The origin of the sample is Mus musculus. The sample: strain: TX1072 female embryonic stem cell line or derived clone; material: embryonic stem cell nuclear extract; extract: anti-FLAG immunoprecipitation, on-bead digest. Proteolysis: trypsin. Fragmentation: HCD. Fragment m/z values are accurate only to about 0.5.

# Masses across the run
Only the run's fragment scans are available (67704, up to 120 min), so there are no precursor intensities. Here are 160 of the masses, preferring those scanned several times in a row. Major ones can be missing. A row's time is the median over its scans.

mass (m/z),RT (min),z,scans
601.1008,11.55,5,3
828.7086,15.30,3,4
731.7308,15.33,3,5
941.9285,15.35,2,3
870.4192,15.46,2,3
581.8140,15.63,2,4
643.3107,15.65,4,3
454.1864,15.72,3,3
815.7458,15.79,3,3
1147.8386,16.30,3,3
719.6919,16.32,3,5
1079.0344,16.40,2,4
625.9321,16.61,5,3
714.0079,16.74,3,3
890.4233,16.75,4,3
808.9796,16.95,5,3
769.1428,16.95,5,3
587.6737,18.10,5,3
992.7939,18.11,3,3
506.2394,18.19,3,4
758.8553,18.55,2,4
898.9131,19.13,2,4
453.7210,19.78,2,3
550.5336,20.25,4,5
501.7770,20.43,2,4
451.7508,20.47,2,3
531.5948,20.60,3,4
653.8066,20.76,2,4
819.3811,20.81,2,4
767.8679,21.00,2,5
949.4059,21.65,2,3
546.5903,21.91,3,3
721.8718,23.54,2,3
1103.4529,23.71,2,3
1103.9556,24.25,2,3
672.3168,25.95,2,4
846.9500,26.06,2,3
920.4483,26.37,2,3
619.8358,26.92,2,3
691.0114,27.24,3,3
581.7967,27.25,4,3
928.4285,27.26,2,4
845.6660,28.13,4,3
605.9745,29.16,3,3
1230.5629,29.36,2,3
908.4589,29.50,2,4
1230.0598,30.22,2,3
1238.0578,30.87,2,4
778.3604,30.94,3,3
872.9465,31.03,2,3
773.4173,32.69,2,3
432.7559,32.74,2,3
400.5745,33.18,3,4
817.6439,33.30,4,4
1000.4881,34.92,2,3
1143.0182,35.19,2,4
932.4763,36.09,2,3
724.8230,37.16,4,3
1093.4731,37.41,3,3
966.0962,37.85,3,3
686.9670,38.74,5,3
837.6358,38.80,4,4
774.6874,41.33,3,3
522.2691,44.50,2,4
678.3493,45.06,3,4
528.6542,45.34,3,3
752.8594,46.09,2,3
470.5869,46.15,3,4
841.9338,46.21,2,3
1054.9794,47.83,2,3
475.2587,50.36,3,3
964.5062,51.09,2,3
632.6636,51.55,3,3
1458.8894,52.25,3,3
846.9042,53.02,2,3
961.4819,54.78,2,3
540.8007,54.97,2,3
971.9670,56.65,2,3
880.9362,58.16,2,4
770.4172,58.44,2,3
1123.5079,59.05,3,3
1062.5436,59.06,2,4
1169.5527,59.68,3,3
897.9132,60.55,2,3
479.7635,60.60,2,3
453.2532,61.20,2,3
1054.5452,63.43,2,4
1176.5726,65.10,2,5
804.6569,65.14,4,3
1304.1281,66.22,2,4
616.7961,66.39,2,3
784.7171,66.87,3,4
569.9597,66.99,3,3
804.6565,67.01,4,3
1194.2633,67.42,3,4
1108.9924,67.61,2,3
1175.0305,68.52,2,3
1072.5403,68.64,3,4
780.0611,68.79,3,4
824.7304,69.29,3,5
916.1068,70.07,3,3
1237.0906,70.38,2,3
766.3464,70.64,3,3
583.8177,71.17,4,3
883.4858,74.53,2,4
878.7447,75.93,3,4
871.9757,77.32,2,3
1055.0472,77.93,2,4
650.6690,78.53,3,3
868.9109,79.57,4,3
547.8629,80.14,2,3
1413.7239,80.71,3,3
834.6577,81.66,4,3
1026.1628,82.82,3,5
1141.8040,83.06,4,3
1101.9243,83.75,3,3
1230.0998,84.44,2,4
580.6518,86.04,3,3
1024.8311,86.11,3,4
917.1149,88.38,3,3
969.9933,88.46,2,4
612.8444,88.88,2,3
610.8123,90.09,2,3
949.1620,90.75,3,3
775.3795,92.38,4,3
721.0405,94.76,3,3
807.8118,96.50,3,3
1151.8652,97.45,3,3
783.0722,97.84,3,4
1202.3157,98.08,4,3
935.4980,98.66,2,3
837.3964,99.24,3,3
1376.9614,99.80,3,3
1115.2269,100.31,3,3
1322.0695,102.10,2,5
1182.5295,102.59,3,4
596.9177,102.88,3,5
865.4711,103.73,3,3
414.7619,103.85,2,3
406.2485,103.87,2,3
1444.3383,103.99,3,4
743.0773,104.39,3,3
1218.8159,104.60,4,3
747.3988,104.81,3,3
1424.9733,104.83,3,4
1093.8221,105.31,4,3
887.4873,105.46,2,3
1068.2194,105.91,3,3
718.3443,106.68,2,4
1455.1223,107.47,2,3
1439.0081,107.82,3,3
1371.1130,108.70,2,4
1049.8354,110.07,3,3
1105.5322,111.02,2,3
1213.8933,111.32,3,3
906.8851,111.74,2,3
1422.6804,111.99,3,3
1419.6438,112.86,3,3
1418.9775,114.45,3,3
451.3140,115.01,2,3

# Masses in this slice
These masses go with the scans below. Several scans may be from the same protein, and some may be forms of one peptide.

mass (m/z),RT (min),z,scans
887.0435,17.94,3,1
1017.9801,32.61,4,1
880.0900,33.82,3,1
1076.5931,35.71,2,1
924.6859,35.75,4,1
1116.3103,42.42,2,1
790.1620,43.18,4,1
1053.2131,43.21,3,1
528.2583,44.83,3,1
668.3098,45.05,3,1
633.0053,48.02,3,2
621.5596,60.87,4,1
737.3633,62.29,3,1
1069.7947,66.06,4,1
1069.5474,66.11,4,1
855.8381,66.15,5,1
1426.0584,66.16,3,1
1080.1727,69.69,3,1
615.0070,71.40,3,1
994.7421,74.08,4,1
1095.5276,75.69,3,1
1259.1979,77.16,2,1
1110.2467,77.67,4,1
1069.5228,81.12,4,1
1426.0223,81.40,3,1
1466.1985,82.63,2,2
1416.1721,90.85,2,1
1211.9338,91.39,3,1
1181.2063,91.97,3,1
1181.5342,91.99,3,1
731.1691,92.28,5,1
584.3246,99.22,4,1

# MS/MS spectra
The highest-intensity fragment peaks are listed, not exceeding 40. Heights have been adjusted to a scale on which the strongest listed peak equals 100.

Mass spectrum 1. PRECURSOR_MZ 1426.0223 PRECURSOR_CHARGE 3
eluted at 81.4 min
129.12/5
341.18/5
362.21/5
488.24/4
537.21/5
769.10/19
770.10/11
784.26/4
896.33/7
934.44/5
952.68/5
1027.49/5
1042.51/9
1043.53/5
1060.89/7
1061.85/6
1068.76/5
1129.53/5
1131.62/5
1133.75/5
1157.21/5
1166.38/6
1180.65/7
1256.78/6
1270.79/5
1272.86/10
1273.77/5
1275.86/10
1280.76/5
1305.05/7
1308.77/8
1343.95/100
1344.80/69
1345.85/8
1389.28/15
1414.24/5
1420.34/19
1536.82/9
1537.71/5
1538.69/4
Top hit: EGAAHAFAQ[Deamidated]YNLDQFTPVKIEGYEDQVLITEHGDLGNGK
Est. probability: 20%
Lower-ranked matches: EGAAHAFAQYN[Deamidated]LDQFTPVKIEGYEDQVLITEHGDLGNGK 15%; EGAAHAFAQYNLDQFTPVKIEGYEDQ[Deamidated]VLITEHGDLGNGK 10%; EGAAHAFAQYNLDQFTPVKIEGYEDQVLITEHGDLGNGK via the M+1 peak 5%
Protein: F-actin-capping protein subunit alpha-2 (Capza2, P47754), if the peptide is right
Peak identities (first sequence):
1420.34,prec-H2O^3
1389.28,b(13) or b(25)-H2O^2
1131.62,y(30)^3
129.12,y(1)-H2O
537.21,b(6)
1027.49,y(10)
488.24,y(5)

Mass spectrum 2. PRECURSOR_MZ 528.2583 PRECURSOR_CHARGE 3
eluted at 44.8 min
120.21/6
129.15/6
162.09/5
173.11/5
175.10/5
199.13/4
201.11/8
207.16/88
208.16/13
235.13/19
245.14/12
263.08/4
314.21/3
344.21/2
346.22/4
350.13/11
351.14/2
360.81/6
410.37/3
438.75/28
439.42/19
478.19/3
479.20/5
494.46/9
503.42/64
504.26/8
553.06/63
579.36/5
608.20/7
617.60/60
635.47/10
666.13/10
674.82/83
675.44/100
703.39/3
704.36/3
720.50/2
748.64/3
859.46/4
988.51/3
Top hit: SFDEVEGVFGR[Methyl]GGGR
Est. probability: 99%
Protein: GRB10-interacting GYF protein 2 (Gigyf2, Q6Y7W8)
Peak identities:
207.16,a(2)
674.82,y(13)^2
503.42,y(10)^2
553.06,y(11)^2
617.60,y(12)^2
438.75,y(9)^2
235.13,b(2)
350.13,b(3)
666.13,y(13)-H2O^2
494.46,y(10)-H2O^2
360.81,y(7)^2
120.21,imm F
479.20,b(4)
175.10,y(1)
859.46,y(9)-NH3
346.22,y(4)
703.39,y(7)-NH3
748.64,y(14)^2
988.51,y(10)-NH3
410.37,y(8)^2
351.14,b(3)+i
720.50,y(7)

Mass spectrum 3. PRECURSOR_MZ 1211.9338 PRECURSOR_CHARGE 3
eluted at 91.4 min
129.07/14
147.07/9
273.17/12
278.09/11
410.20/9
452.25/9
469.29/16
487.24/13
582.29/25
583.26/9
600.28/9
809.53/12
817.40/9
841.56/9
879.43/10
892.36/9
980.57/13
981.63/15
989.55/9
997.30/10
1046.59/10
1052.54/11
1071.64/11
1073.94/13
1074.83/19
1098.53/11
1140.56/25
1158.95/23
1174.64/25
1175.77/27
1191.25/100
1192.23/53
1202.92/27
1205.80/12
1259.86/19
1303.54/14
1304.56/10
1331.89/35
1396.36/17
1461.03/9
Top hit: GSQLTILEEGSNSGLGEETNDAQKPGFLN[Deamidated]ELLSGK
Est. probability: 35%
Lower-ranked matches: GSQLTILEEGSN[Deamidated]SGLGEETNDAQKPGFLNELLSGK 25%; GSQLTILEEGSNSGLGEETNDAQKPGFLNELLSGK via the M+1 peak 20%; GSQLTILEEGSNSGLGEETN[Deamidated]DAQKPGFLNELLSGK 5%
The extra dalton could be deamidation or an isotope peak.
Protein: Outer kinetochore KNL1 complex subunit KNL1 (Knl1, Q66JQ7)
Peak identities (first sequence):
1331.89,y(26)^2
1202.92,y(23)^2
1175.77,y(11)
582.29,b(6)-H2O
1074.83,y(20)^2
469.29,b(5)-H2O
981.63,y(18)^2
1303.54,y(12) or y(25)^2
129.07,y(1)-H2O
487.24,b(5)
809.53,y(15)^2
273.17,b(3)
1098.53,b(11)-NH3
147.07,y(1)
583.26,b(6)-H2O+i
892.36,b(18)-H2O^2
600.28,b(6)
1461.03,y(28)^2

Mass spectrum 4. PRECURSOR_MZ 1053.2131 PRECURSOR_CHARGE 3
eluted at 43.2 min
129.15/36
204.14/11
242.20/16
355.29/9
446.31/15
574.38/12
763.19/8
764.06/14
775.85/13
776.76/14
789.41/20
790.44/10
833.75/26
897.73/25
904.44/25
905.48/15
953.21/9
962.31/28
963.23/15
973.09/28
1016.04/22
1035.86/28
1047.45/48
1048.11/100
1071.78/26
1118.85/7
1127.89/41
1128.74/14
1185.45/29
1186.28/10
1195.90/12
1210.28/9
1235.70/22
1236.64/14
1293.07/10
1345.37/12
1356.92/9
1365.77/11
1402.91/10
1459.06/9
Top hit: IKINGLENRVEVGKDQEFAIDTNGAGGQGK
Est. probability: 99%
Protein: Filamin-B (Flnb, Q80X90)
Peak identities:
1047.45,prec-H2O^3
1127.89,b(20)^2
129.15,y(1)-H2O
1185.45,b(21)^2
973.09,y(28)^3
1035.86,b(18)^2
962.31,b(17)^2
833.75,b(15)^2
897.73,b(16)^2
904.44,y(10)
1235.70,y(13) or b(22)^2
789.41,y(9)
242.20,b(2)
905.48,y(10)+i
446.31,y(5)
775.85,b(14)^2
1195.90,y(23)^2
1345.37,y(26)^2
574.38,y(7)
204.14,y(2)
1365.77,b(12)
1293.07,b(23)^2
790.44,y(9)+i
953.21,b(17)-H2O^2
1356.92,b(25)^2
355.29,b(3)
1459.06,y(28)^2
1118.85,b(20)-H2O^2

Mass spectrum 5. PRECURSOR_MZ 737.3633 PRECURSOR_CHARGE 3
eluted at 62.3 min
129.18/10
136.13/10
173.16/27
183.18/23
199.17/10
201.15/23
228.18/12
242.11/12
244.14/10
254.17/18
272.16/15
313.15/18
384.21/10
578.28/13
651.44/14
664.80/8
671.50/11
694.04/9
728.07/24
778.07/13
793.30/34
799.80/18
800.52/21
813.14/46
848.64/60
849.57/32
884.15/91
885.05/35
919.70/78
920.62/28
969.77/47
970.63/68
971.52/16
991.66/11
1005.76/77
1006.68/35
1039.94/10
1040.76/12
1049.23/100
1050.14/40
Top hit: ISATAAAAVLS[Dehydrated]REPYM[Oxidation]CVQCK
Est. probability: 20%
Lower-ranked matches: ISATAAAAVLSRE[Dehydrated]PYM[Oxidation]CVQCK 20%
Localization is not certain.
Protein: Transcriptional repressor p66 alpha (Gatad2a, Q8CHY6), if the peptide is right
Peak identities (first sequence):
1049.23,y(20)^2
884.15,y(16)^2
919.70,y(17)^2
1005.76,y(19)^2
848.64,y(15)^2
969.77,y(18)^2
813.14,y(14)^2
173.16,a(2)
728.07,y(12)^2
201.15,b(2)
183.18,b(2)-H2O
254.17,b(3)-H2O
272.16,b(3)
671.50,y(11)^2
129.18,y(1)-H2O
244.14,a(3)
136.13,imm Y

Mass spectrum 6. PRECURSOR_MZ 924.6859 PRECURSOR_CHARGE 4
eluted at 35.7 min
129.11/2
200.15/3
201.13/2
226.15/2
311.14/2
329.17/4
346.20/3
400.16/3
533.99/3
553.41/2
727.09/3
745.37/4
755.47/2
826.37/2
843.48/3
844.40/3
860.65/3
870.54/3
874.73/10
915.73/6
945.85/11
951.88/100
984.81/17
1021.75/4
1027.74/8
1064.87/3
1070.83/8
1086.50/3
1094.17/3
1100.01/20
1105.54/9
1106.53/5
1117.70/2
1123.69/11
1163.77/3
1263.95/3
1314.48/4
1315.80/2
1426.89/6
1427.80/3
Top hit: AGAEASEEVPQTSLSSARPGTPSDHQPQEATQFER
Est. probability: 90%
Protein: GRB10-interacting GYF protein 2 (Gigyf2, Q6Y7W8)
Peak identities:
951.88,y(26)^3
1100.01,y(30)^3
984.81,y(27)^3
945.85,y(26)-H2O^3 or y(26)-NH3^3
1123.69,y(31)^3
1105.54,y(9)
1027.74,y(28)^3
1070.83,y(29)^3
1426.89,y(26)^2
1106.53,y(9)+i
329.17,b(4)
745.37,b(8)
200.15,b(3)
844.40,b(9)
400.16,b(5)
826.37,b(9)-H2O
129.11,b(2)
226.15,y(3)^2
311.14,b(4)-H2O

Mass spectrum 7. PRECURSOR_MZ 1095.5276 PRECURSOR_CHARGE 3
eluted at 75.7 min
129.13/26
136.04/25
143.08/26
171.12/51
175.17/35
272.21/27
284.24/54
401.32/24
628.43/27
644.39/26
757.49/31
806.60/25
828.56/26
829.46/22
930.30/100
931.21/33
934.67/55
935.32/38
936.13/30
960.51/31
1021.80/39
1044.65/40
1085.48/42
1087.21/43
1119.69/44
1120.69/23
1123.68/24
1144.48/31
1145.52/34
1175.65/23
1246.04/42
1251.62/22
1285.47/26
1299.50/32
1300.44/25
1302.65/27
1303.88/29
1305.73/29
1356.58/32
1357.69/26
Top hit: AVLASMDNENMHTPDIGGQGTTSQAIQDIIR via the M+1 peak
Est. probability: 70%
Lower-ranked matches: AVLASMDNENMHTPDIGGQGTTSQ[Deamidated]AIQDIIR 10%
The extra dalton could be deamidation or an isotope peak.
Protein: Isocitrate dehydrogenase [NAD] subunit gamma 1, mitochondrial (Idh3g, P70404)
Peak identities (first sequence):
284.24,b(3)
171.12,b(2)
935.32,y(18)^2
175.17,y(1)
1356.58,y(25)^2
757.49,y(6)
1144.48,y(10)
1302.65,y(12)
644.39,y(5)
828.56,y(7)
143.08,a(2)
401.32,y(3)

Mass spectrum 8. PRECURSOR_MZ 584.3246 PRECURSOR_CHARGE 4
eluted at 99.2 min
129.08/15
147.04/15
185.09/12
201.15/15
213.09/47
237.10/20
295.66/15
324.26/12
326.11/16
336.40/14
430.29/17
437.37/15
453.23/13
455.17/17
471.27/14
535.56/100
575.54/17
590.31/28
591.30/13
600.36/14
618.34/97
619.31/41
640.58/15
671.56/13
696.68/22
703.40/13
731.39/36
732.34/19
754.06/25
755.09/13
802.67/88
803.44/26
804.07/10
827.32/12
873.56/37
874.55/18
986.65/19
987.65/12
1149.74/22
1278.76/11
Top hit: VHSFFIPDIEYLSDLKGLIK
Est. probability: 99%
Protein: Cytoplasmic 60S subunit biogenesis factor ZNF622 (Znf622, Q91VY9)
Peak identities:
535.56,y(14)^3
618.34,b(5)
802.67,y(14)^2
619.31,b(5)+i
873.56,y(8)
731.39,b(6) or b(12)^2
590.31,a(5)
754.06,y(13)^2
1149.74,y(10)
696.68,y(12)^2
237.10,b(2)
986.65,y(9)
874.55,y(8)+i
430.29,y(4)
575.54,y(10)^2
129.08,y(1)-H2O
437.37,y(8)^2
147.04,y(1)
600.36,b(5)-H2O
471.27,b(4)
336.40,y(6)^2
453.23,b(4)-H2O
671.56,y(6)
703.40,a(6)
324.26,b(3)
987.65,y(9)+i
1278.76,y(11)

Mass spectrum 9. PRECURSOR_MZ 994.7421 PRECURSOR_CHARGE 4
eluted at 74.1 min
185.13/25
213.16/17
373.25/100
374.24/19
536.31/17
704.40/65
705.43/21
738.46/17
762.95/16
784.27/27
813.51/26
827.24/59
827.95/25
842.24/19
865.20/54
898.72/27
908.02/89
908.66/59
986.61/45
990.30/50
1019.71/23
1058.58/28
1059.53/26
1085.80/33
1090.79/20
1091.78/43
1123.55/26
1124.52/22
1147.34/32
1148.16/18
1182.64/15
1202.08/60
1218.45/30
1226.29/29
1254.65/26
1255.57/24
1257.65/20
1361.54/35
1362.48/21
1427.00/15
Top hit: LVQQLRAEKESLESALMGTHQ[Deamidated]ELEMFGSQPAYPEK
Est. probability: 40%
Lower-ranked matches: LVQQLRAEKESLESALMGTHQELEMFGSQ[Deamidated]PAYPEK 20%; LVQQLRAEKESLESALMGTHQELEMFGSQPAYPEK via the M+1 peak 5%
Protein: Pleckstrin homology domain-containing family A member 6 (Plekha6, Q7TQG1), if the peptide is right
Peak identities (first sequence):
373.25,y(3)
704.40,y(6)
1202.08,b(32)^3
865.20,b(23)^3
990.30,prec-H2O^4
1361.54,b(24)^2
1147.34,y(20)^2
898.72,b(16)^2
813.51,y(14)^2
1254.65,y(11)
1123.55,y(10)
185.13,a(2)
1255.57,y(11)+i
1124.52,y(10)+i
705.43,y(6)+i
1090.79,y(19)^2
374.24,y(3)+i
842.24,b(15)^2
536.31,y(4)
738.46,b(6)
213.16,b(2)
762.95,b(13)^2
1427.00,b(25)^2

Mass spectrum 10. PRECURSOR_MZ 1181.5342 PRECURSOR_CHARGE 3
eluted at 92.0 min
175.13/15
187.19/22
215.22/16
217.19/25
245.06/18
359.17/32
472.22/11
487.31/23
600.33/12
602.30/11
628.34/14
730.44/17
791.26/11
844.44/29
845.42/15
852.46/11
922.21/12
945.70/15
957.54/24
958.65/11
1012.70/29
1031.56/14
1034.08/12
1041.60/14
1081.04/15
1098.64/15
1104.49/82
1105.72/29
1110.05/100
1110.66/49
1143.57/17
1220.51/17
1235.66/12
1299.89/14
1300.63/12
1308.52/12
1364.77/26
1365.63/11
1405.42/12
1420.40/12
Top hit: ITPFNLQEEMEEGHFDADGN[Deamidated]YFLNQDAQIR
Est. probability: 30%
Lower-ranked matches: ITPFNLQEEMEEGHFDADGNYFLNQDAQIR via the M+1 peak 15%; ITPFN[Deamidated]LQEEMEEGHFDADGNYFLNQDAQIR 15%; ITPFNLQEEMEEGHFDADGNYFLN[Deamidated]QDAQIR 10%
Protein: CD2 antigen cytoplasmic tail-binding protein 2 (Cd2bp2, Q9CWK3), if the peptide is right
Peak identities (first sequence):
1110.05,y(28)^3
1104.49,y(9)
844.44,y(7)
1364.77,y(11)-H2O or y(23)^2
957.54,y(8)
487.31,y(4)
187.19,a(2)
730.44,y(6)
215.22,b(2)
845.42,y(7)+i
175.13,y(1)
1081.04,b(19)^2
1041.60,y(18)^2
1300.63,y(22)^2
472.22,b(8)^2
602.30,y(5)
958.65,y(8)+i

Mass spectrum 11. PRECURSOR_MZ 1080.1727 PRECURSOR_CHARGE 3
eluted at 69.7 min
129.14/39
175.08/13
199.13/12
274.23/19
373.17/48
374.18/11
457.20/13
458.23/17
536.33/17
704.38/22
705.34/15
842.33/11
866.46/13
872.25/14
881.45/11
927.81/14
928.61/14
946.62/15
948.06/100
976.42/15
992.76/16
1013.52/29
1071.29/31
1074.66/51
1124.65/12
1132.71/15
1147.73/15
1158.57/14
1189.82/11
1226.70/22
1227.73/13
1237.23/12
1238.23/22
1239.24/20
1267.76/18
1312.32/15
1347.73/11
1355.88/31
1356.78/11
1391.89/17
Top hit: AEKESLESALMGTHQ[Deamidated]ELEMFGSQPAYPEK
Est. probability: 60%
Lower-ranked matches: AEKESLESALMGTHQELEMFGSQPAYPEK via the M+1 peak 15%; AEKESLESALMGTHQELEMFGSQ[Deamidated]PAYPEK 5%
Protein: Pleckstrin homology domain-containing family A member 6 (Plekha6, Q7TQG1), if the peptide is right
Peak identities (first sequence):
373.17,y(3)
129.14,y(1)-H2O
1013.52,y(27)^3
704.38,y(6)
1226.70,y(22)^2
536.33,y(4)
458.23,b(4)
1147.73,y(20)^2
976.42,y(9)
946.62,y(16)^2
927.81,y(25)^3
872.25,b(16)^2 or b(24)-H2O^3
374.18,y(3)+i
1347.73,y(24)^2 or b(13)

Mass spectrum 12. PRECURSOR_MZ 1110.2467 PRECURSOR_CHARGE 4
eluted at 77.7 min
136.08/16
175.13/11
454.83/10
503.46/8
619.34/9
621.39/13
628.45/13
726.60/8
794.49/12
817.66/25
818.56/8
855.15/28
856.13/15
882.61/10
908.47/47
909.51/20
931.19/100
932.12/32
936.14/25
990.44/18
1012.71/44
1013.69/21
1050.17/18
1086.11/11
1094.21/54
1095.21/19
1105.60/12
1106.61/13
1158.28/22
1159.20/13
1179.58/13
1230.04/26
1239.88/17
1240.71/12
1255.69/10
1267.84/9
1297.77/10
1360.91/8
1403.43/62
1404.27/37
Top hit: RVPDYYNPYSSQYPDDYQYYPPGVRPDSICSMPAYDR
Est. probability: 90%
Protein: Pleckstrin homology domain-containing family A member 6 (Plekha6, Q7TQG1)
Peak identities:
931.19,y(17)^2
1403.43,y(24)^2
1094.21,y(19)^2
908.47,b(7)
1012.71,y(18)^2
936.14,y(24)^3
817.66,b(13)^2
1158.28,y(20)^2
909.51,b(7)+i
990.44,y(25)^3
1239.88,y(21)^2
136.08,imm Y
628.45,b(10)^2
621.39,y(5)
794.49,b(6)
175.13,y(1)
454.83,b(7)^2
882.61,y(16)^2
1255.69,b(10)
503.46,b(8)^2

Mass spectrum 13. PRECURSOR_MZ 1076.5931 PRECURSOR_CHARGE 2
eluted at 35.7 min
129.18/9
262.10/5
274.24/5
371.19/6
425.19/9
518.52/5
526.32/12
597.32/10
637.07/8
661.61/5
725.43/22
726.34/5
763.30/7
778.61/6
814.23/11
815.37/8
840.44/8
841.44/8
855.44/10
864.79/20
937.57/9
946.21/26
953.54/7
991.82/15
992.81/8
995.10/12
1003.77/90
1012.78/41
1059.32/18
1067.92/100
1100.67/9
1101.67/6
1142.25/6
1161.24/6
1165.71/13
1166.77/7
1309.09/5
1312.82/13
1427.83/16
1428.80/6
Top hit: VRDKLNNLVLFDKATYDK
Est. probability: 99%
Protein: Small ribosomal subunit protein eS25 (Rps25, P62852)
Peak identities:
1067.92,prec-H2O^2
1003.77,b(17)^2
946.21,b(16)^2
725.43,y(6)
864.79,b(15)^2
1427.83,b(12)
1312.82,b(11) or y(11)
1165.71,b(10)
526.32,y(4)
814.23,b(14)^2
597.32,y(5)
1100.67,y(9)
129.18,y(1)-H2O
425.19,y(3)
840.44,y(7) or b(7)
953.54,b(8)
1166.77,b(10)+i
1428.80,b(12)+i
371.19,b(3)
778.61,b(13)^2
1101.67,y(9)+i
262.10,y(2)

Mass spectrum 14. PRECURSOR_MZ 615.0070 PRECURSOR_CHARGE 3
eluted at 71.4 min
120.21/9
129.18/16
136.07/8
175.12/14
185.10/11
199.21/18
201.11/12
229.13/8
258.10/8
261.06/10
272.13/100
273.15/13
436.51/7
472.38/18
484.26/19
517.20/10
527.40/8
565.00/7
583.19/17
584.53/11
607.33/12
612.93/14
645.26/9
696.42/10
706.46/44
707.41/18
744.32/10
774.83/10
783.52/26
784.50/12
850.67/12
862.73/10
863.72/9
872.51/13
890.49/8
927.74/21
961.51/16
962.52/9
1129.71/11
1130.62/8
Top hit: HLQLDVPSAVSLVPDPR
Est. probability: 99%
Protein: Pleckstrin homology domain containing, family G (with RhoGef domain) member 1 (Plekhg1, A0A5F8MPP0)
Peak identities:
272.13,y(2)
706.46,b(6)
783.52,y(7)
484.26,y(4)
707.41,b(6)+i
472.38,b(9)-H2O^2
583.19,y(5)
961.51,b(9)
175.12,y(1)
872.51,b(8)-H2O
784.50,y(7)+i
607.33,b(5)
696.42,y(6)
962.52,b(9)+i
890.49,b(8)

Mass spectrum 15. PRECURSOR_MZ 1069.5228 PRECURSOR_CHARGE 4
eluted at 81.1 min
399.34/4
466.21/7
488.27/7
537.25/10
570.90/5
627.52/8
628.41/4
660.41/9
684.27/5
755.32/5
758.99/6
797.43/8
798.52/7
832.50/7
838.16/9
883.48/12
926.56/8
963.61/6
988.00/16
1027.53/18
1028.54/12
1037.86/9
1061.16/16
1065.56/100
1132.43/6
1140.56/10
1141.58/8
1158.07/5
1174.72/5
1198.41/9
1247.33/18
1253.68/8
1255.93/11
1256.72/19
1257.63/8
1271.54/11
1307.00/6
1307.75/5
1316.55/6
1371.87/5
Top hit: EGAAHAFAQYNLDQFTPVKIEGYEDQVLITEHGDLGNGK
Est. probability: 99%
Protein: F-actin-capping protein subunit alpha-2 (Capza2, P47754)
Peak identities:
1027.53,y(10)
1247.33,y(23)-H2O^2 or y(33)^3
883.48,b(9)
1255.93,y(23)^2
1140.56,y(11)
537.25,b(6)
1037.86,y(19)^2
660.41,y(7)
838.16,y(23)^3
797.43,y(8)
627.52,y(12)^2
1141.58,y(11)+i
926.56,y(9)
1253.68,y(12)
466.21,b(5)
488.27,y(5)
832.50,b(15)^2
758.99,b(14)^2
1307.00,y(24)^2
1158.07,y(21)^2
755.32,b(8)
570.90,y(11)^2
684.27,b(7)
399.34,y(8)^2

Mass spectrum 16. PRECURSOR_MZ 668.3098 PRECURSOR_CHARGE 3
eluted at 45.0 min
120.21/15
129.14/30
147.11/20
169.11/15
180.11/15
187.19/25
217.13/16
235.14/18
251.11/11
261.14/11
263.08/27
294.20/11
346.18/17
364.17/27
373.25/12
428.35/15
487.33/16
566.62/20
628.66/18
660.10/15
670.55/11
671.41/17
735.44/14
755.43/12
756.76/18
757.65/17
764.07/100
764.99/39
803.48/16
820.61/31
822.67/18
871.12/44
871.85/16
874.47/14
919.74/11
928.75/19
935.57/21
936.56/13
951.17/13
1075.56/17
Top hit: FDTIGMNAMANRDNASFK
Est. probability: 90%
Protein: CCAAT/enhancer-binding protein zeta (Cebpz, P53569)
Peak identities:
764.07,y(14)^2
871.12,y(16)^2
820.61,y(15)^2
129.14,y(1)-H2O
364.17,b(3)
263.08,b(2)
147.11,y(1)
928.75,y(17)^2 or b(17)^2
235.14,a(2)
346.18,b(3)-H2O
120.21,imm F
735.44,y(13)^2
294.20,y(2)

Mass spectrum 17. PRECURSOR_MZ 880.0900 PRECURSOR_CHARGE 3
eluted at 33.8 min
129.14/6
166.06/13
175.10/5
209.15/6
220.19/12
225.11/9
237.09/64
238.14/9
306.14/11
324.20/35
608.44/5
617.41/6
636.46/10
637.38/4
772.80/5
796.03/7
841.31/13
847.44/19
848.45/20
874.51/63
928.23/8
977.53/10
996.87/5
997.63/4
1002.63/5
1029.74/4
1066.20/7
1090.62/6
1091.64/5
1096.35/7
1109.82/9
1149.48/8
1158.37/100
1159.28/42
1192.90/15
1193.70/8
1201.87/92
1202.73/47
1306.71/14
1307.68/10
Top hit: VHSPSGAVEECHVSELEPDKYAVR
Est. probability: 99%
Protein: Filamin-B (Flnb, Q80X90)
Peak identities:
1158.37,y(21)^2
1201.87,y(22)^2
237.09,b(2)
874.51,prec-H2O^3
324.20,b(3)
848.45,y(7)
847.44,y(23)^3 or b(9)-NH3
1192.90,y(22)-H2O^2 or y(22)-NH3^2
1306.71,y(11)
841.31,y(23)-H2O^3
220.19,b(2)-NH3
306.14,b(3)-H2O
636.46,y(5)
1307.68,y(11)+i
977.53,y(8)
1109.82,y(20)^2
1149.48,y(21)-NH3^2 or y(21)-H2O^2
1096.35,b(11)
617.41,b(12)^2
209.15,a(2)
1090.62,y(9)
175.10,y(1)
1091.64,y(9)+i
637.38,y(5)+i

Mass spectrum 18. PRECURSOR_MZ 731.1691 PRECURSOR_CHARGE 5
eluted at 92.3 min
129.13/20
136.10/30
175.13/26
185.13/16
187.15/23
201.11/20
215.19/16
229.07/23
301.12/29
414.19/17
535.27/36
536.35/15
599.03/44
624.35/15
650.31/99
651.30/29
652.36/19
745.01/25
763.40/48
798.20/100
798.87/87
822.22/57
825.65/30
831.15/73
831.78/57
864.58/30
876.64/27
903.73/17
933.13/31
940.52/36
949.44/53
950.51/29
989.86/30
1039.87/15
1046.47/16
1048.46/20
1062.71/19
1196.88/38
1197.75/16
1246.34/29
Top hit: YHLLLHEIENHLDKATEGYDVVLDAIDTMQR
Est. probability: 90%
Protein: Pleckstrin homology domain containing, family G (with RhoGef domain) member 1 (Plekhg1, A0A5F8MPP0)
Peak identities:
650.31,y(5)
798.87,y(14)^2
831.15,b(21)^3
949.44,y(8)
763.40,y(6)
1196.88,b(20)^2
535.27,y(4)
136.10,imm Y
301.12,b(2)
651.30,y(5)+i
1246.34,b(21)^2
950.51,y(8)+i
175.13,y(1)
1048.46,b(18)-H2O^2
1062.71,y(9)
414.19,b(3)
536.35,y(4)+i
1039.87,b(27)^3

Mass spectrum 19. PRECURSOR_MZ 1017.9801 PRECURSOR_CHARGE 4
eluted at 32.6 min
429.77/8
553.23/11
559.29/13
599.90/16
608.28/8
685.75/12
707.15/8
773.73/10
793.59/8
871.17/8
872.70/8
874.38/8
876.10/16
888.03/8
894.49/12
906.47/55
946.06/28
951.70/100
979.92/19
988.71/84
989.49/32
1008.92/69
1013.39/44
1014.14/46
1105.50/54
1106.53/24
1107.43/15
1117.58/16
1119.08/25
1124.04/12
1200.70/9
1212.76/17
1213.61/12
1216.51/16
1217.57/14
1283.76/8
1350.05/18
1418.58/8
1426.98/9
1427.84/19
Top hit: TDRAGAEASEEVPQTSLSSARPGTPSDHQPQEATQFER via the M+1 peak
Est. probability: 85%
Protein: GRB10-interacting GYF protein 2 (Gigyf2, Q6Y7W8)
Peak identities:
951.70,y(26)^3
988.71,b(10) or b(29)^3
1105.50,y(9)
1013.39,prec-H2O^4
1106.53,y(9)+i
1350.05,b(27)^2
1216.51,b(12)
1117.58,b(11)
1217.57,b(12)+i
559.29,b(11)^2
1426.98,y(26)^2
1418.58,b(28)^2

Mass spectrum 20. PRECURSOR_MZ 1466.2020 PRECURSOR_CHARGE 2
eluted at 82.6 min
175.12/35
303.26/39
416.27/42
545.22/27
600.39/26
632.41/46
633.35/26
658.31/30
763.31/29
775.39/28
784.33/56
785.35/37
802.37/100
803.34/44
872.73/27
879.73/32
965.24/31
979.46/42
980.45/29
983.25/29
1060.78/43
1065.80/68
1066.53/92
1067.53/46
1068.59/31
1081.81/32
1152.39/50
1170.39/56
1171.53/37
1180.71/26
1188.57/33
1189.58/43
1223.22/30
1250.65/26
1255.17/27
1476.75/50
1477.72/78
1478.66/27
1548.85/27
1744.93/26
Top hit: AEAESGLGSPTSTPVAPEALSSEMSELGAR
Est. probability: 90%
Protein: Calmodulin-regulated spectrin-associated protein 3 (Camsap3, Q80VC9)
Peak identities:
802.37,b(9)
1066.53,y(10)
1065.80,y(21)^2
784.33,b(9)-H2O
1476.75,y(14)
632.41,y(6)
1067.53,y(10)+i
803.34,b(9)+i
416.27,y(4)
979.46,y(9)
303.26,y(3)
175.12,y(1)
1188.57,b(13)
658.31,b(7)
980.45,y(9)+i
763.31,y(7)
872.73,y(17)^2
545.22,b(6)
1250.65,y(12)

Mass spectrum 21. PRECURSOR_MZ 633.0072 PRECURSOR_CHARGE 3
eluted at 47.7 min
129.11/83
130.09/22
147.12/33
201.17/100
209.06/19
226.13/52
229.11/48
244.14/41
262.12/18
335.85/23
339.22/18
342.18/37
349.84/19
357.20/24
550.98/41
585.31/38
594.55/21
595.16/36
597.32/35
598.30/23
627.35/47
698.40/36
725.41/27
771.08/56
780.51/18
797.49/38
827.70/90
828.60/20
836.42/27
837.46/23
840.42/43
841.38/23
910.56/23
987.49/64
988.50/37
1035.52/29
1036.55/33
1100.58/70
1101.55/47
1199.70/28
Compared with scan 13, the neutral mass is about 255.17 Da lighter. The peaks in common include that scan's y(2), y(5), y(6) and y(9). Moved by the same mass: that scan's b(8) to 698.40 (b(6) here), b(10) to 910.56 (b(8) here).
Top hit: DKLNNLVLFDKATYDK
Est. probability: 99%
Protein: Small ribosomal subunit protein eS25 (Rps25, P62852)
Peak identities:
827.70,y(14)^2
129.11,y(1)-H2O
1100.58,y(9)
987.49,y(8)
771.08,y(13)^2
226.13,b(2)-H2O
627.35,prec-H2O^3
1101.55,y(9)+i
840.42,y(7)
550.98,y(9)^2
244.14,b(2)
585.31,b(5)
797.49,b(7)
988.50,y(8)+i
698.40,b(6)
597.32,y(5)
147.12,y(1)
1199.70,y(10)
725.41,y(6)
357.20,b(3)
841.38,y(7)+i
910.56,b(8)
349.84,b(6)^2
780.51,b(7)-NH3
262.12,y(2)
339.22,b(3)-H2O

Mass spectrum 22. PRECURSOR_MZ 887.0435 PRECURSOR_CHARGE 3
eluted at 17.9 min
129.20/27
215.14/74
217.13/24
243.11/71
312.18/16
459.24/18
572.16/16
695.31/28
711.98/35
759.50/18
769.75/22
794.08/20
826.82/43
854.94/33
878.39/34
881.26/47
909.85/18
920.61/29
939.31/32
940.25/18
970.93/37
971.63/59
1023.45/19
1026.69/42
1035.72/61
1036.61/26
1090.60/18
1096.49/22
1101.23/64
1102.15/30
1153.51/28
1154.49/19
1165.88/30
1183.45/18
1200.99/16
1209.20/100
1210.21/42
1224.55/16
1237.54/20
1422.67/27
Top hit: LESEMETDCKAPTAGSGQECSTQEK
Est. probability: 90%
Protein: La-related protein 7 (Larp7, Q05CL8)
Peak identities:
1209.20,y(23)^2
215.14,a(2)
243.11,b(2)
1101.23,y(21)^2
1035.72,y(20)^2
881.26,prec-H2O^3
970.93,y(19)^2
711.98,y(14)^2
1165.88,y(22)^2
920.61,y(18)^2
695.31,y(6)
1153.51,y(11)
1422.67,y(14)
129.20,y(1)-H2O
1096.49,y(10)
1237.54,b(11)
1154.49,y(11)+i
459.24,b(4)
909.85,b(18)-H2O^2 or b(18)-NH3^2
1183.45,b(23)-H2O^2
572.16,b(5)-H2O
312.18,b(3)-H2O
1224.55,y(12)

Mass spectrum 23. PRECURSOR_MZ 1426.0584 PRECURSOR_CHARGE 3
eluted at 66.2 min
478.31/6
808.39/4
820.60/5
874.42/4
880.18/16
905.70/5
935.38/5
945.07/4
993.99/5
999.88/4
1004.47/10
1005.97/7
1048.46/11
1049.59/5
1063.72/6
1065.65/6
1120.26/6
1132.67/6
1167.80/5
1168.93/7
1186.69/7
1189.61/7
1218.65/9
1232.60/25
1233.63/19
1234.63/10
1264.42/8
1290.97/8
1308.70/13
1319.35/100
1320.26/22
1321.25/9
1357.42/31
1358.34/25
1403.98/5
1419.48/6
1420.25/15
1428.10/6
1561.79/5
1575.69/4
Top hit: IQVHYYEDGNVQLVSHKDIQDSLTVSNEVQTAKEFIK via the M+1 peak
Est. probability: 55%
Protein: F-actin-capping protein subunit alpha-2 (Capza2, P47754), if the peptide is right
Peak identities:
1232.60,b(21)-H2O^2
1048.46,b(8)
1005.97,b(17)^2
1120.26,b(19)^2
478.31,b(4)
1049.59,b(8)+i
1575.69,y(14)-H2O

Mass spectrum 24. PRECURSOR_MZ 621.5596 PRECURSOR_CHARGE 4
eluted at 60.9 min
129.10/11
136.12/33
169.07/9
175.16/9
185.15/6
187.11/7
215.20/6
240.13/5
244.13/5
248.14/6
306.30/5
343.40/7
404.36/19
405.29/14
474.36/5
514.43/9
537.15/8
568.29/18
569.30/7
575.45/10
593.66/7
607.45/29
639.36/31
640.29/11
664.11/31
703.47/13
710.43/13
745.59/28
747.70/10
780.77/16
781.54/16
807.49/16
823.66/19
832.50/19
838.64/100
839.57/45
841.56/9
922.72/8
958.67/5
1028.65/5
Top hit: FDRLPPRSEDIYADPAAYVMR via the M+1 peak
Est. probability: 99%
Protein: Pleckstrin homology domain-containing family A member 6 (Plekha6, Q7TQG1)
Peak identities:
838.64,b(14)^2
136.12,imm Y
639.36,y(5)
664.11,b(11)^2
607.45,b(10)^2
745.59,b(12)^2
404.36,y(7)^2
568.29,y(4)
807.49,y(7)
780.77,b(13)^2
405.29,y(3)
710.43,y(6)
640.29,y(5)+i
175.16,y(1)
922.72,b(16)^2
569.30,y(4)+i
306.30,y(2)

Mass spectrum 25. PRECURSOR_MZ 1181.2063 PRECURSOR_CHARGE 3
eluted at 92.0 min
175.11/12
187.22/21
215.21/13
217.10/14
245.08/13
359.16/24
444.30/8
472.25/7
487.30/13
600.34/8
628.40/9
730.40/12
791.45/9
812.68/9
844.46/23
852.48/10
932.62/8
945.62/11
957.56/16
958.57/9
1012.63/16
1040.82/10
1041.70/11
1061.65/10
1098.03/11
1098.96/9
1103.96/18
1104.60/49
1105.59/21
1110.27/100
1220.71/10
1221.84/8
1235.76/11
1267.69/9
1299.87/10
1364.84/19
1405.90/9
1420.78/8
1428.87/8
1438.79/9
Top hit: ITPFNLQEEMEEGHFDADGNYFLNQDAQIR
Est. probability: 99%
Protein: CD2 antigen cytoplasmic tail-binding protein 2 (Cd2bp2, Q9CWK3)
Peak identities:
1110.27,y(28)^3
1104.60,y(9)
844.46,y(7)
187.22,a(2)
1364.84,y(23)^2
1012.63,y(17)^2
957.56,y(8)
487.30,y(4)
215.21,b(2)
175.11,y(1)
730.40,y(6)
1235.76,y(21)^2
1040.82,y(18)^2
1267.69,y(10)
1438.79,y(12)
958.57,y(8)+i
1420.78,y(12)-H2O
1428.87,y(24)^2
472.25,b(8)^2

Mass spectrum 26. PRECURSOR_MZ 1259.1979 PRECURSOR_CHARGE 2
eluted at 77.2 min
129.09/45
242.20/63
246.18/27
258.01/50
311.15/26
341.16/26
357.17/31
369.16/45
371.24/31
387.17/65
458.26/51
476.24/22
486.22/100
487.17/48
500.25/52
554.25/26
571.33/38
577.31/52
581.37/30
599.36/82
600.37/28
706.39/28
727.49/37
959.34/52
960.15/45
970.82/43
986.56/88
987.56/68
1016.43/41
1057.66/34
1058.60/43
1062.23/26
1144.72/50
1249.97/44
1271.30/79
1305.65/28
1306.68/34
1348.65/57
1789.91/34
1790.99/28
Top hit: unknown

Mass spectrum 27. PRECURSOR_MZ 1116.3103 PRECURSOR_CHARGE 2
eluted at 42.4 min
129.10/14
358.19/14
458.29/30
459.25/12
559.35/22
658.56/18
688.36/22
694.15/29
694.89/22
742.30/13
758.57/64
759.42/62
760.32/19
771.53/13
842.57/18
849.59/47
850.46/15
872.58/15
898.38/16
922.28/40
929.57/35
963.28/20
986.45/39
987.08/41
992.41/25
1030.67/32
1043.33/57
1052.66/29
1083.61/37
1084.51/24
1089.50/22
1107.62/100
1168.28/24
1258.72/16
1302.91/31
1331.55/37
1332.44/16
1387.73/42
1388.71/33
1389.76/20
Top hit: none found

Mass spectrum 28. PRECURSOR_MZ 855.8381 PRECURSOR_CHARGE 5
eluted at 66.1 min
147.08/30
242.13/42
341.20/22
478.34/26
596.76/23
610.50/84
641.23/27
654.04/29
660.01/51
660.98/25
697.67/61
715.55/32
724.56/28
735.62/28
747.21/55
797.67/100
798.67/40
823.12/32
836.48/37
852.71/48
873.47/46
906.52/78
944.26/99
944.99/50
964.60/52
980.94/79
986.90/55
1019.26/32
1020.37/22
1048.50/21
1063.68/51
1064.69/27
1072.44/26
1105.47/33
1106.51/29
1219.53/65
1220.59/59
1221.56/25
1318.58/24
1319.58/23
Top hit: IQVHYYEDGNVQLVSHKDIQDSLTVSNEVQTAKEFIK
Est. probability: 99%
Protein: F-actin-capping protein subunit alpha-2 (Capza2, P47754)
Peak identities:
797.67,y(14)^2
610.50,b(10)^2
906.52,y(24)^3
1219.53,b(10)
1220.59,b(10)+i
747.21,b(19)^3 or y(13)^2
986.90,y(26)^3
964.60,y(8)
660.01,b(11)^2
1063.68,y(9) or b(18)^2
873.47,b(15)^2 or y(23)^3
242.13,b(2)
836.48,y(7)
1105.47,b(9)
1019.26,y(18)^2
147.08,y(1)
654.04,y(11)^2
735.62,y(6)
641.23,b(5)
478.34,b(4)
1318.58,b(11)
596.76,y(10)^2
1319.58,b(11)+i
341.20,b(3)
1048.50,b(8)

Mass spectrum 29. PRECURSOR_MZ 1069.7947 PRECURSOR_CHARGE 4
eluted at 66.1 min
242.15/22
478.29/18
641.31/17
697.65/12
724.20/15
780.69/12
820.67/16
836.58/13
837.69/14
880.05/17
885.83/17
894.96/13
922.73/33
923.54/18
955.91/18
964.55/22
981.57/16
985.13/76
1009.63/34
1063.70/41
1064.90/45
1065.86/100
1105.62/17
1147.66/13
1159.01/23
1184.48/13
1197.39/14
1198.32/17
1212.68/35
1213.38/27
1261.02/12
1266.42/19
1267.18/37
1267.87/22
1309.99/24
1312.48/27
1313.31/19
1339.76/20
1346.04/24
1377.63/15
Top hit: IQVHYYEDGNVQLVSHKDIQDSLTVSNEVQTAKEFIK via the M+1 peak
Est. probability: 70%
Lower-ranked matches: IQVHYYEDGNVQ[Deamidated]LVSHKDIQDSLTVSNEVQTAKEFIK 5%
Protein: F-actin-capping protein subunit alpha-2 (Capza2, P47754), if the peptide is right
Peak identities (first sequence):
1063.70,y(9) or b(18)^2
1212.68,y(32)^3
1312.48,y(34)^3
242.15,b(2)
964.55,y(8)
478.29,b(4)
1105.62,b(9)
641.31,b(5)
724.20,b(12)^2
1197.39,y(21)^2
894.96,b(23)^3
836.58,y(7)
1184.48,b(20)^2
780.69,b(13)^2
697.65,y(12)^2

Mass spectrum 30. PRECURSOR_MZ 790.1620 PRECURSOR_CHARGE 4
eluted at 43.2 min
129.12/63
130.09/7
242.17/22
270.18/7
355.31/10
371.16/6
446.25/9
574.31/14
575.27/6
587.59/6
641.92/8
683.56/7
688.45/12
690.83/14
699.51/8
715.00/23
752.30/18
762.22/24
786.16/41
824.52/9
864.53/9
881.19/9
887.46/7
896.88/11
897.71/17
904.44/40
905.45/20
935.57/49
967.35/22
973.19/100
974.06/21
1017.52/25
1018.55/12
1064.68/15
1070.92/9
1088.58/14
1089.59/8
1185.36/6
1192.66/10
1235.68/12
Same neutral mass as scan 4, in a different charge state and at about the same time. Shared peaks include scan 4's b(2), b(3), b(16)^2, b(21)^2, y(5), y(7), y(10) and y(28)^3.
Top hit: IKINGLENRVEVGKDQEFAIDTNGAGGQGK
Est. probability: 90%
Protein: Filamin-B (Flnb, Q80X90)
Peak identities:
973.19,y(28)^3
129.12,y(1)-H2O
935.57,y(27)^3
904.44,y(10)
1017.52,y(11)
242.17,b(2)
905.45,y(10)+i
752.30,b(20)^3
897.71,b(16)^2
574.31,y(7)
1088.58,y(12)
690.83,b(18)^3
1018.55,y(11)+i
1235.68,y(13)
688.45,y(8)
896.88,y(18)^2
355.31,b(3)
824.52,b(15)-H2O^2 or b(22)^3
446.25,y(5)
864.53,b(8)-H2O
1070.92,b(19)^2
881.19,b(24)^3
1089.59,y(12)+i
641.92,b(17)^3
683.56,b(12)^2
887.46,y(10)-NH3
575.27,y(7)+i
1185.36,b(21)^2
371.16,y(4)-H2O

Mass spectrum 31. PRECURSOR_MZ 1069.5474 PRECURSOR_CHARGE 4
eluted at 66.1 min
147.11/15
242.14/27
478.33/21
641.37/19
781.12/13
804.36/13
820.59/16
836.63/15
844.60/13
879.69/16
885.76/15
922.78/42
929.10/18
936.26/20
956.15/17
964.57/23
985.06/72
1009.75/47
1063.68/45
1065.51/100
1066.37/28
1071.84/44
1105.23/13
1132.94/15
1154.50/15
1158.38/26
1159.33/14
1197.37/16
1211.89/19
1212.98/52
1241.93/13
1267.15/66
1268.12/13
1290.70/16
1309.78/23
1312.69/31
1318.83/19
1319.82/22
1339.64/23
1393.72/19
Same neutral mass as scan 28, in a different charge state and at about the same time. The peaks in common include that scan's b(2), b(4), b(5), y(1), y(7) and y(8).
Top hit: IQVHYYEDGNVQLVSHKDIQDSLTVSNEVQTAKEFIK
Est. probability: 99%
Protein: F-actin-capping protein subunit alpha-2 (Capza2, P47754)
Peak identities:
1063.68,y(9)
1071.84,b(28)^3
1312.69,y(34)^3
242.14,b(2)
964.57,y(8)
1339.64,b(35)^3 or y(35)-H2O^3
478.33,b(4)
1393.72,y(12)
641.37,b(5)
1290.70,b(34)^3 or a(11)
1197.37,y(21)^2
1132.94,y(20)^2
836.63,y(7)
147.11,y(1)
804.36,b(6)

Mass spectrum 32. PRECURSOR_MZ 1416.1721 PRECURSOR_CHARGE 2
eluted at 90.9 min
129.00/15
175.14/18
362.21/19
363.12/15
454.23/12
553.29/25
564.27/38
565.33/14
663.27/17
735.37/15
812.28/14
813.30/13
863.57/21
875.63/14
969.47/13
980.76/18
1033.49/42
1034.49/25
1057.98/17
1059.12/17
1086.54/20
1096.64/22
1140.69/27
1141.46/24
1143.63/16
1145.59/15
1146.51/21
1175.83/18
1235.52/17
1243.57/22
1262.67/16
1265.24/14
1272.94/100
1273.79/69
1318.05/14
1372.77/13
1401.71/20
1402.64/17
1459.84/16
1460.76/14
Top hit: VGEPGILCVDCSEAGPGTLGLEAVSDSGAK
Est. probability: 90%
Protein: Filamin-B (Flnb, Q80X90)
Peak identities:
1033.49,y(11)
564.27,y(6)
553.29,b(6)
1034.49,y(11)+i
863.57,y(9)
1146.51,y(12)
1086.54,b(11)
1401.71,y(15)
362.21,y(4)
1402.64,y(15)+i
663.27,y(7)
1145.59,a(12)
129.00,a(2) or y(1)-H2O
565.33,y(6)+i

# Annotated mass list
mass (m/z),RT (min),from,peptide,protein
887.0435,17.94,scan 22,LESEMETDCKAPTAGSGQECSTQEK,Larp7
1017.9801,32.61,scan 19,TDRAGAEASEEVPQTSLSSARPGTPSDHQPQEATQFER via the M+1 peak,Gigyf2
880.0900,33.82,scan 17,VHSPSGAVEECHVSELEPDKYAVR,Flnb
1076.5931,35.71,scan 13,VRDKLNNLVLFDKATYDK,Rps25
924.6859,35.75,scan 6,AGAEASEEVPQTSLSSARPGTPSDHQPQEATQFER,Gigyf2
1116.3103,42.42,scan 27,no label,-
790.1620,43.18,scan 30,IKINGLENRVEVGKDQEFAIDTNGAGGQGK,Flnb
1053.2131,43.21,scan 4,IKINGLENRVEVGKDQEFAIDTNGAGGQGK,Flnb
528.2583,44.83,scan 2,SFDEVEGVFGR[Methyl]GGGR,Gigyf2
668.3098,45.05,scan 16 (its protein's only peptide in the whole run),FDTIGMNAMANRDNASFK,Cebpz (rests on one peptide)
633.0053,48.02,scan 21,DKLNNLVLFDKATYDK,Rps25
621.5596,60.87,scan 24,FDRLPPRSEDIYADPAAYVMR via the M+1 peak,Plekha6
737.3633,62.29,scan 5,ISATAAAAVLS[Dehydrated]REPYM[Oxidation]CVQCK (only a guess),"Gatad2a, if the peptide is right"
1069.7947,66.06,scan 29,IQVHYYEDGNVQLVSHKDIQDSLTVSNEVQTAKEFIK via the M+1 peak (uncertain),"Capza2, if the peptide is right"
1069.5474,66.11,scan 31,IQVHYYEDGNVQLVSHKDIQDSLTVSNEVQTAKEFIK,Capza2
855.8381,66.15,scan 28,IQVHYYEDGNVQLVSHKDIQDSLTVSNEVQTAKEFIK,Capza2
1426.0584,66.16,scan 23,IQVHYYEDGNVQLVSHKDIQDSLTVSNEVQTAKEFIK via the M+1 peak (uncertain),"Capza2, if the peptide is right"
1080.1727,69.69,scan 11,AEKESLESALMGTHQ[Deamidated]ELEMFGSQPAYPEK (uncertain),"Plekha6, if the peptide is right"
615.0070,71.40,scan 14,HLQLDVPSAVSLVPDPR,Plekhg1
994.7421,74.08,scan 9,LVQQLRAEKESLESALMGTHQ[Deamidated]ELEMFGSQPAYPEK (only a guess),"Plekha6, if the peptide is right"
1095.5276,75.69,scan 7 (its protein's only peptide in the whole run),AVLASMDNENMHTPDIGGQGTTSQAIQDIIR via the M+1 peak (uncertain),Idh3g (rests on one peptide)
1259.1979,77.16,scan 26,no label,-
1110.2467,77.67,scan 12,RVPDYYNPYSSQYPDDYQYYPPGVRPDSICSMPAYDR,Plekha6
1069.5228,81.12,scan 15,EGAAHAFAQYNLDQFTPVKIEGYEDQVLITEHGDLGNGK,Capza2
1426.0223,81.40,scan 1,EGAAHAFAQ[Deamidated]YNLDQFTPVKIEGYEDQVLITEHGDLGNGK (only a guess),"Capza2, if the peptide is right"
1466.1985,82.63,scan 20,AEAESGLGSPTSTPVAPEALSSEMSELGAR,Camsap3
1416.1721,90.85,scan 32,VGEPGILCVDCSEAGPGTLGLEAVSDSGAK,Flnb
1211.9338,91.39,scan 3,GSQLTILEEGSNSGLGEETNDAQKPGFLN[Deamidated]ELLSGK (uncertain),Knl1
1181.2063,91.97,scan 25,ITPFNLQEEMEEGHFDADGNYFLNQDAQIR,Cd2bp2
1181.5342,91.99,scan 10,ITPFNLQEEMEEGHFDADGN[Deamidated]YFLNQDAQIR (only a guess),"Cd2bp2, if the peptide is right"
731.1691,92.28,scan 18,YHLLLHEIENHLDKATEGYDVVLDAIDTMQR,Plekhg1
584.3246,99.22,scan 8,VHSFFIPDIEYLSDLKGLIK,Znf622

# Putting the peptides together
- Scans 2, 6 and 19: 3 peptides of GRB10-interacting GYF protein 2 (Gigyf2, Q6Y7W8). These scans cover residues 140-154 and 360-397 of its 1291 residues.
- Scans 4, 17, 30 and 32: 3 peptides of Filamin-B (Flnb, Q80X90). These scans cover residues 947-976, 1148-1177 and 2323-2346 of its 2602 residues.
- Scans 12 and 24: 2 peptides of Pleckstrin homology domain-containing family A member 6 (Plekha6, Q7TQG1). These scans cover residues 346-382 and 481-501 of its 1173 residues. Scans 9 and 11 may belong here too.
- Scans 13 and 21: 2 peptides of Small ribosomal subunit protein eS25 (Rps25, P62852). These scans cover residues 40-57 of its 125 residues.
- Scans 14 and 18: 2 peptides of Pleckstrin homology domain containing, family G (with RhoGef domain) member 1 (Plekhg1, A0A5F8MPP0). These scans cover residues 46-62 and 329-359 of its 1465 residues.
- Scans 15, 28 and 31: 2 peptides of F-actin-capping protein subunit alpha-2 (Capza2, P47754). These scans cover residues 48-86 and 194-230 of its 286 residues. Scans 1, 23 and 29 may belong here too.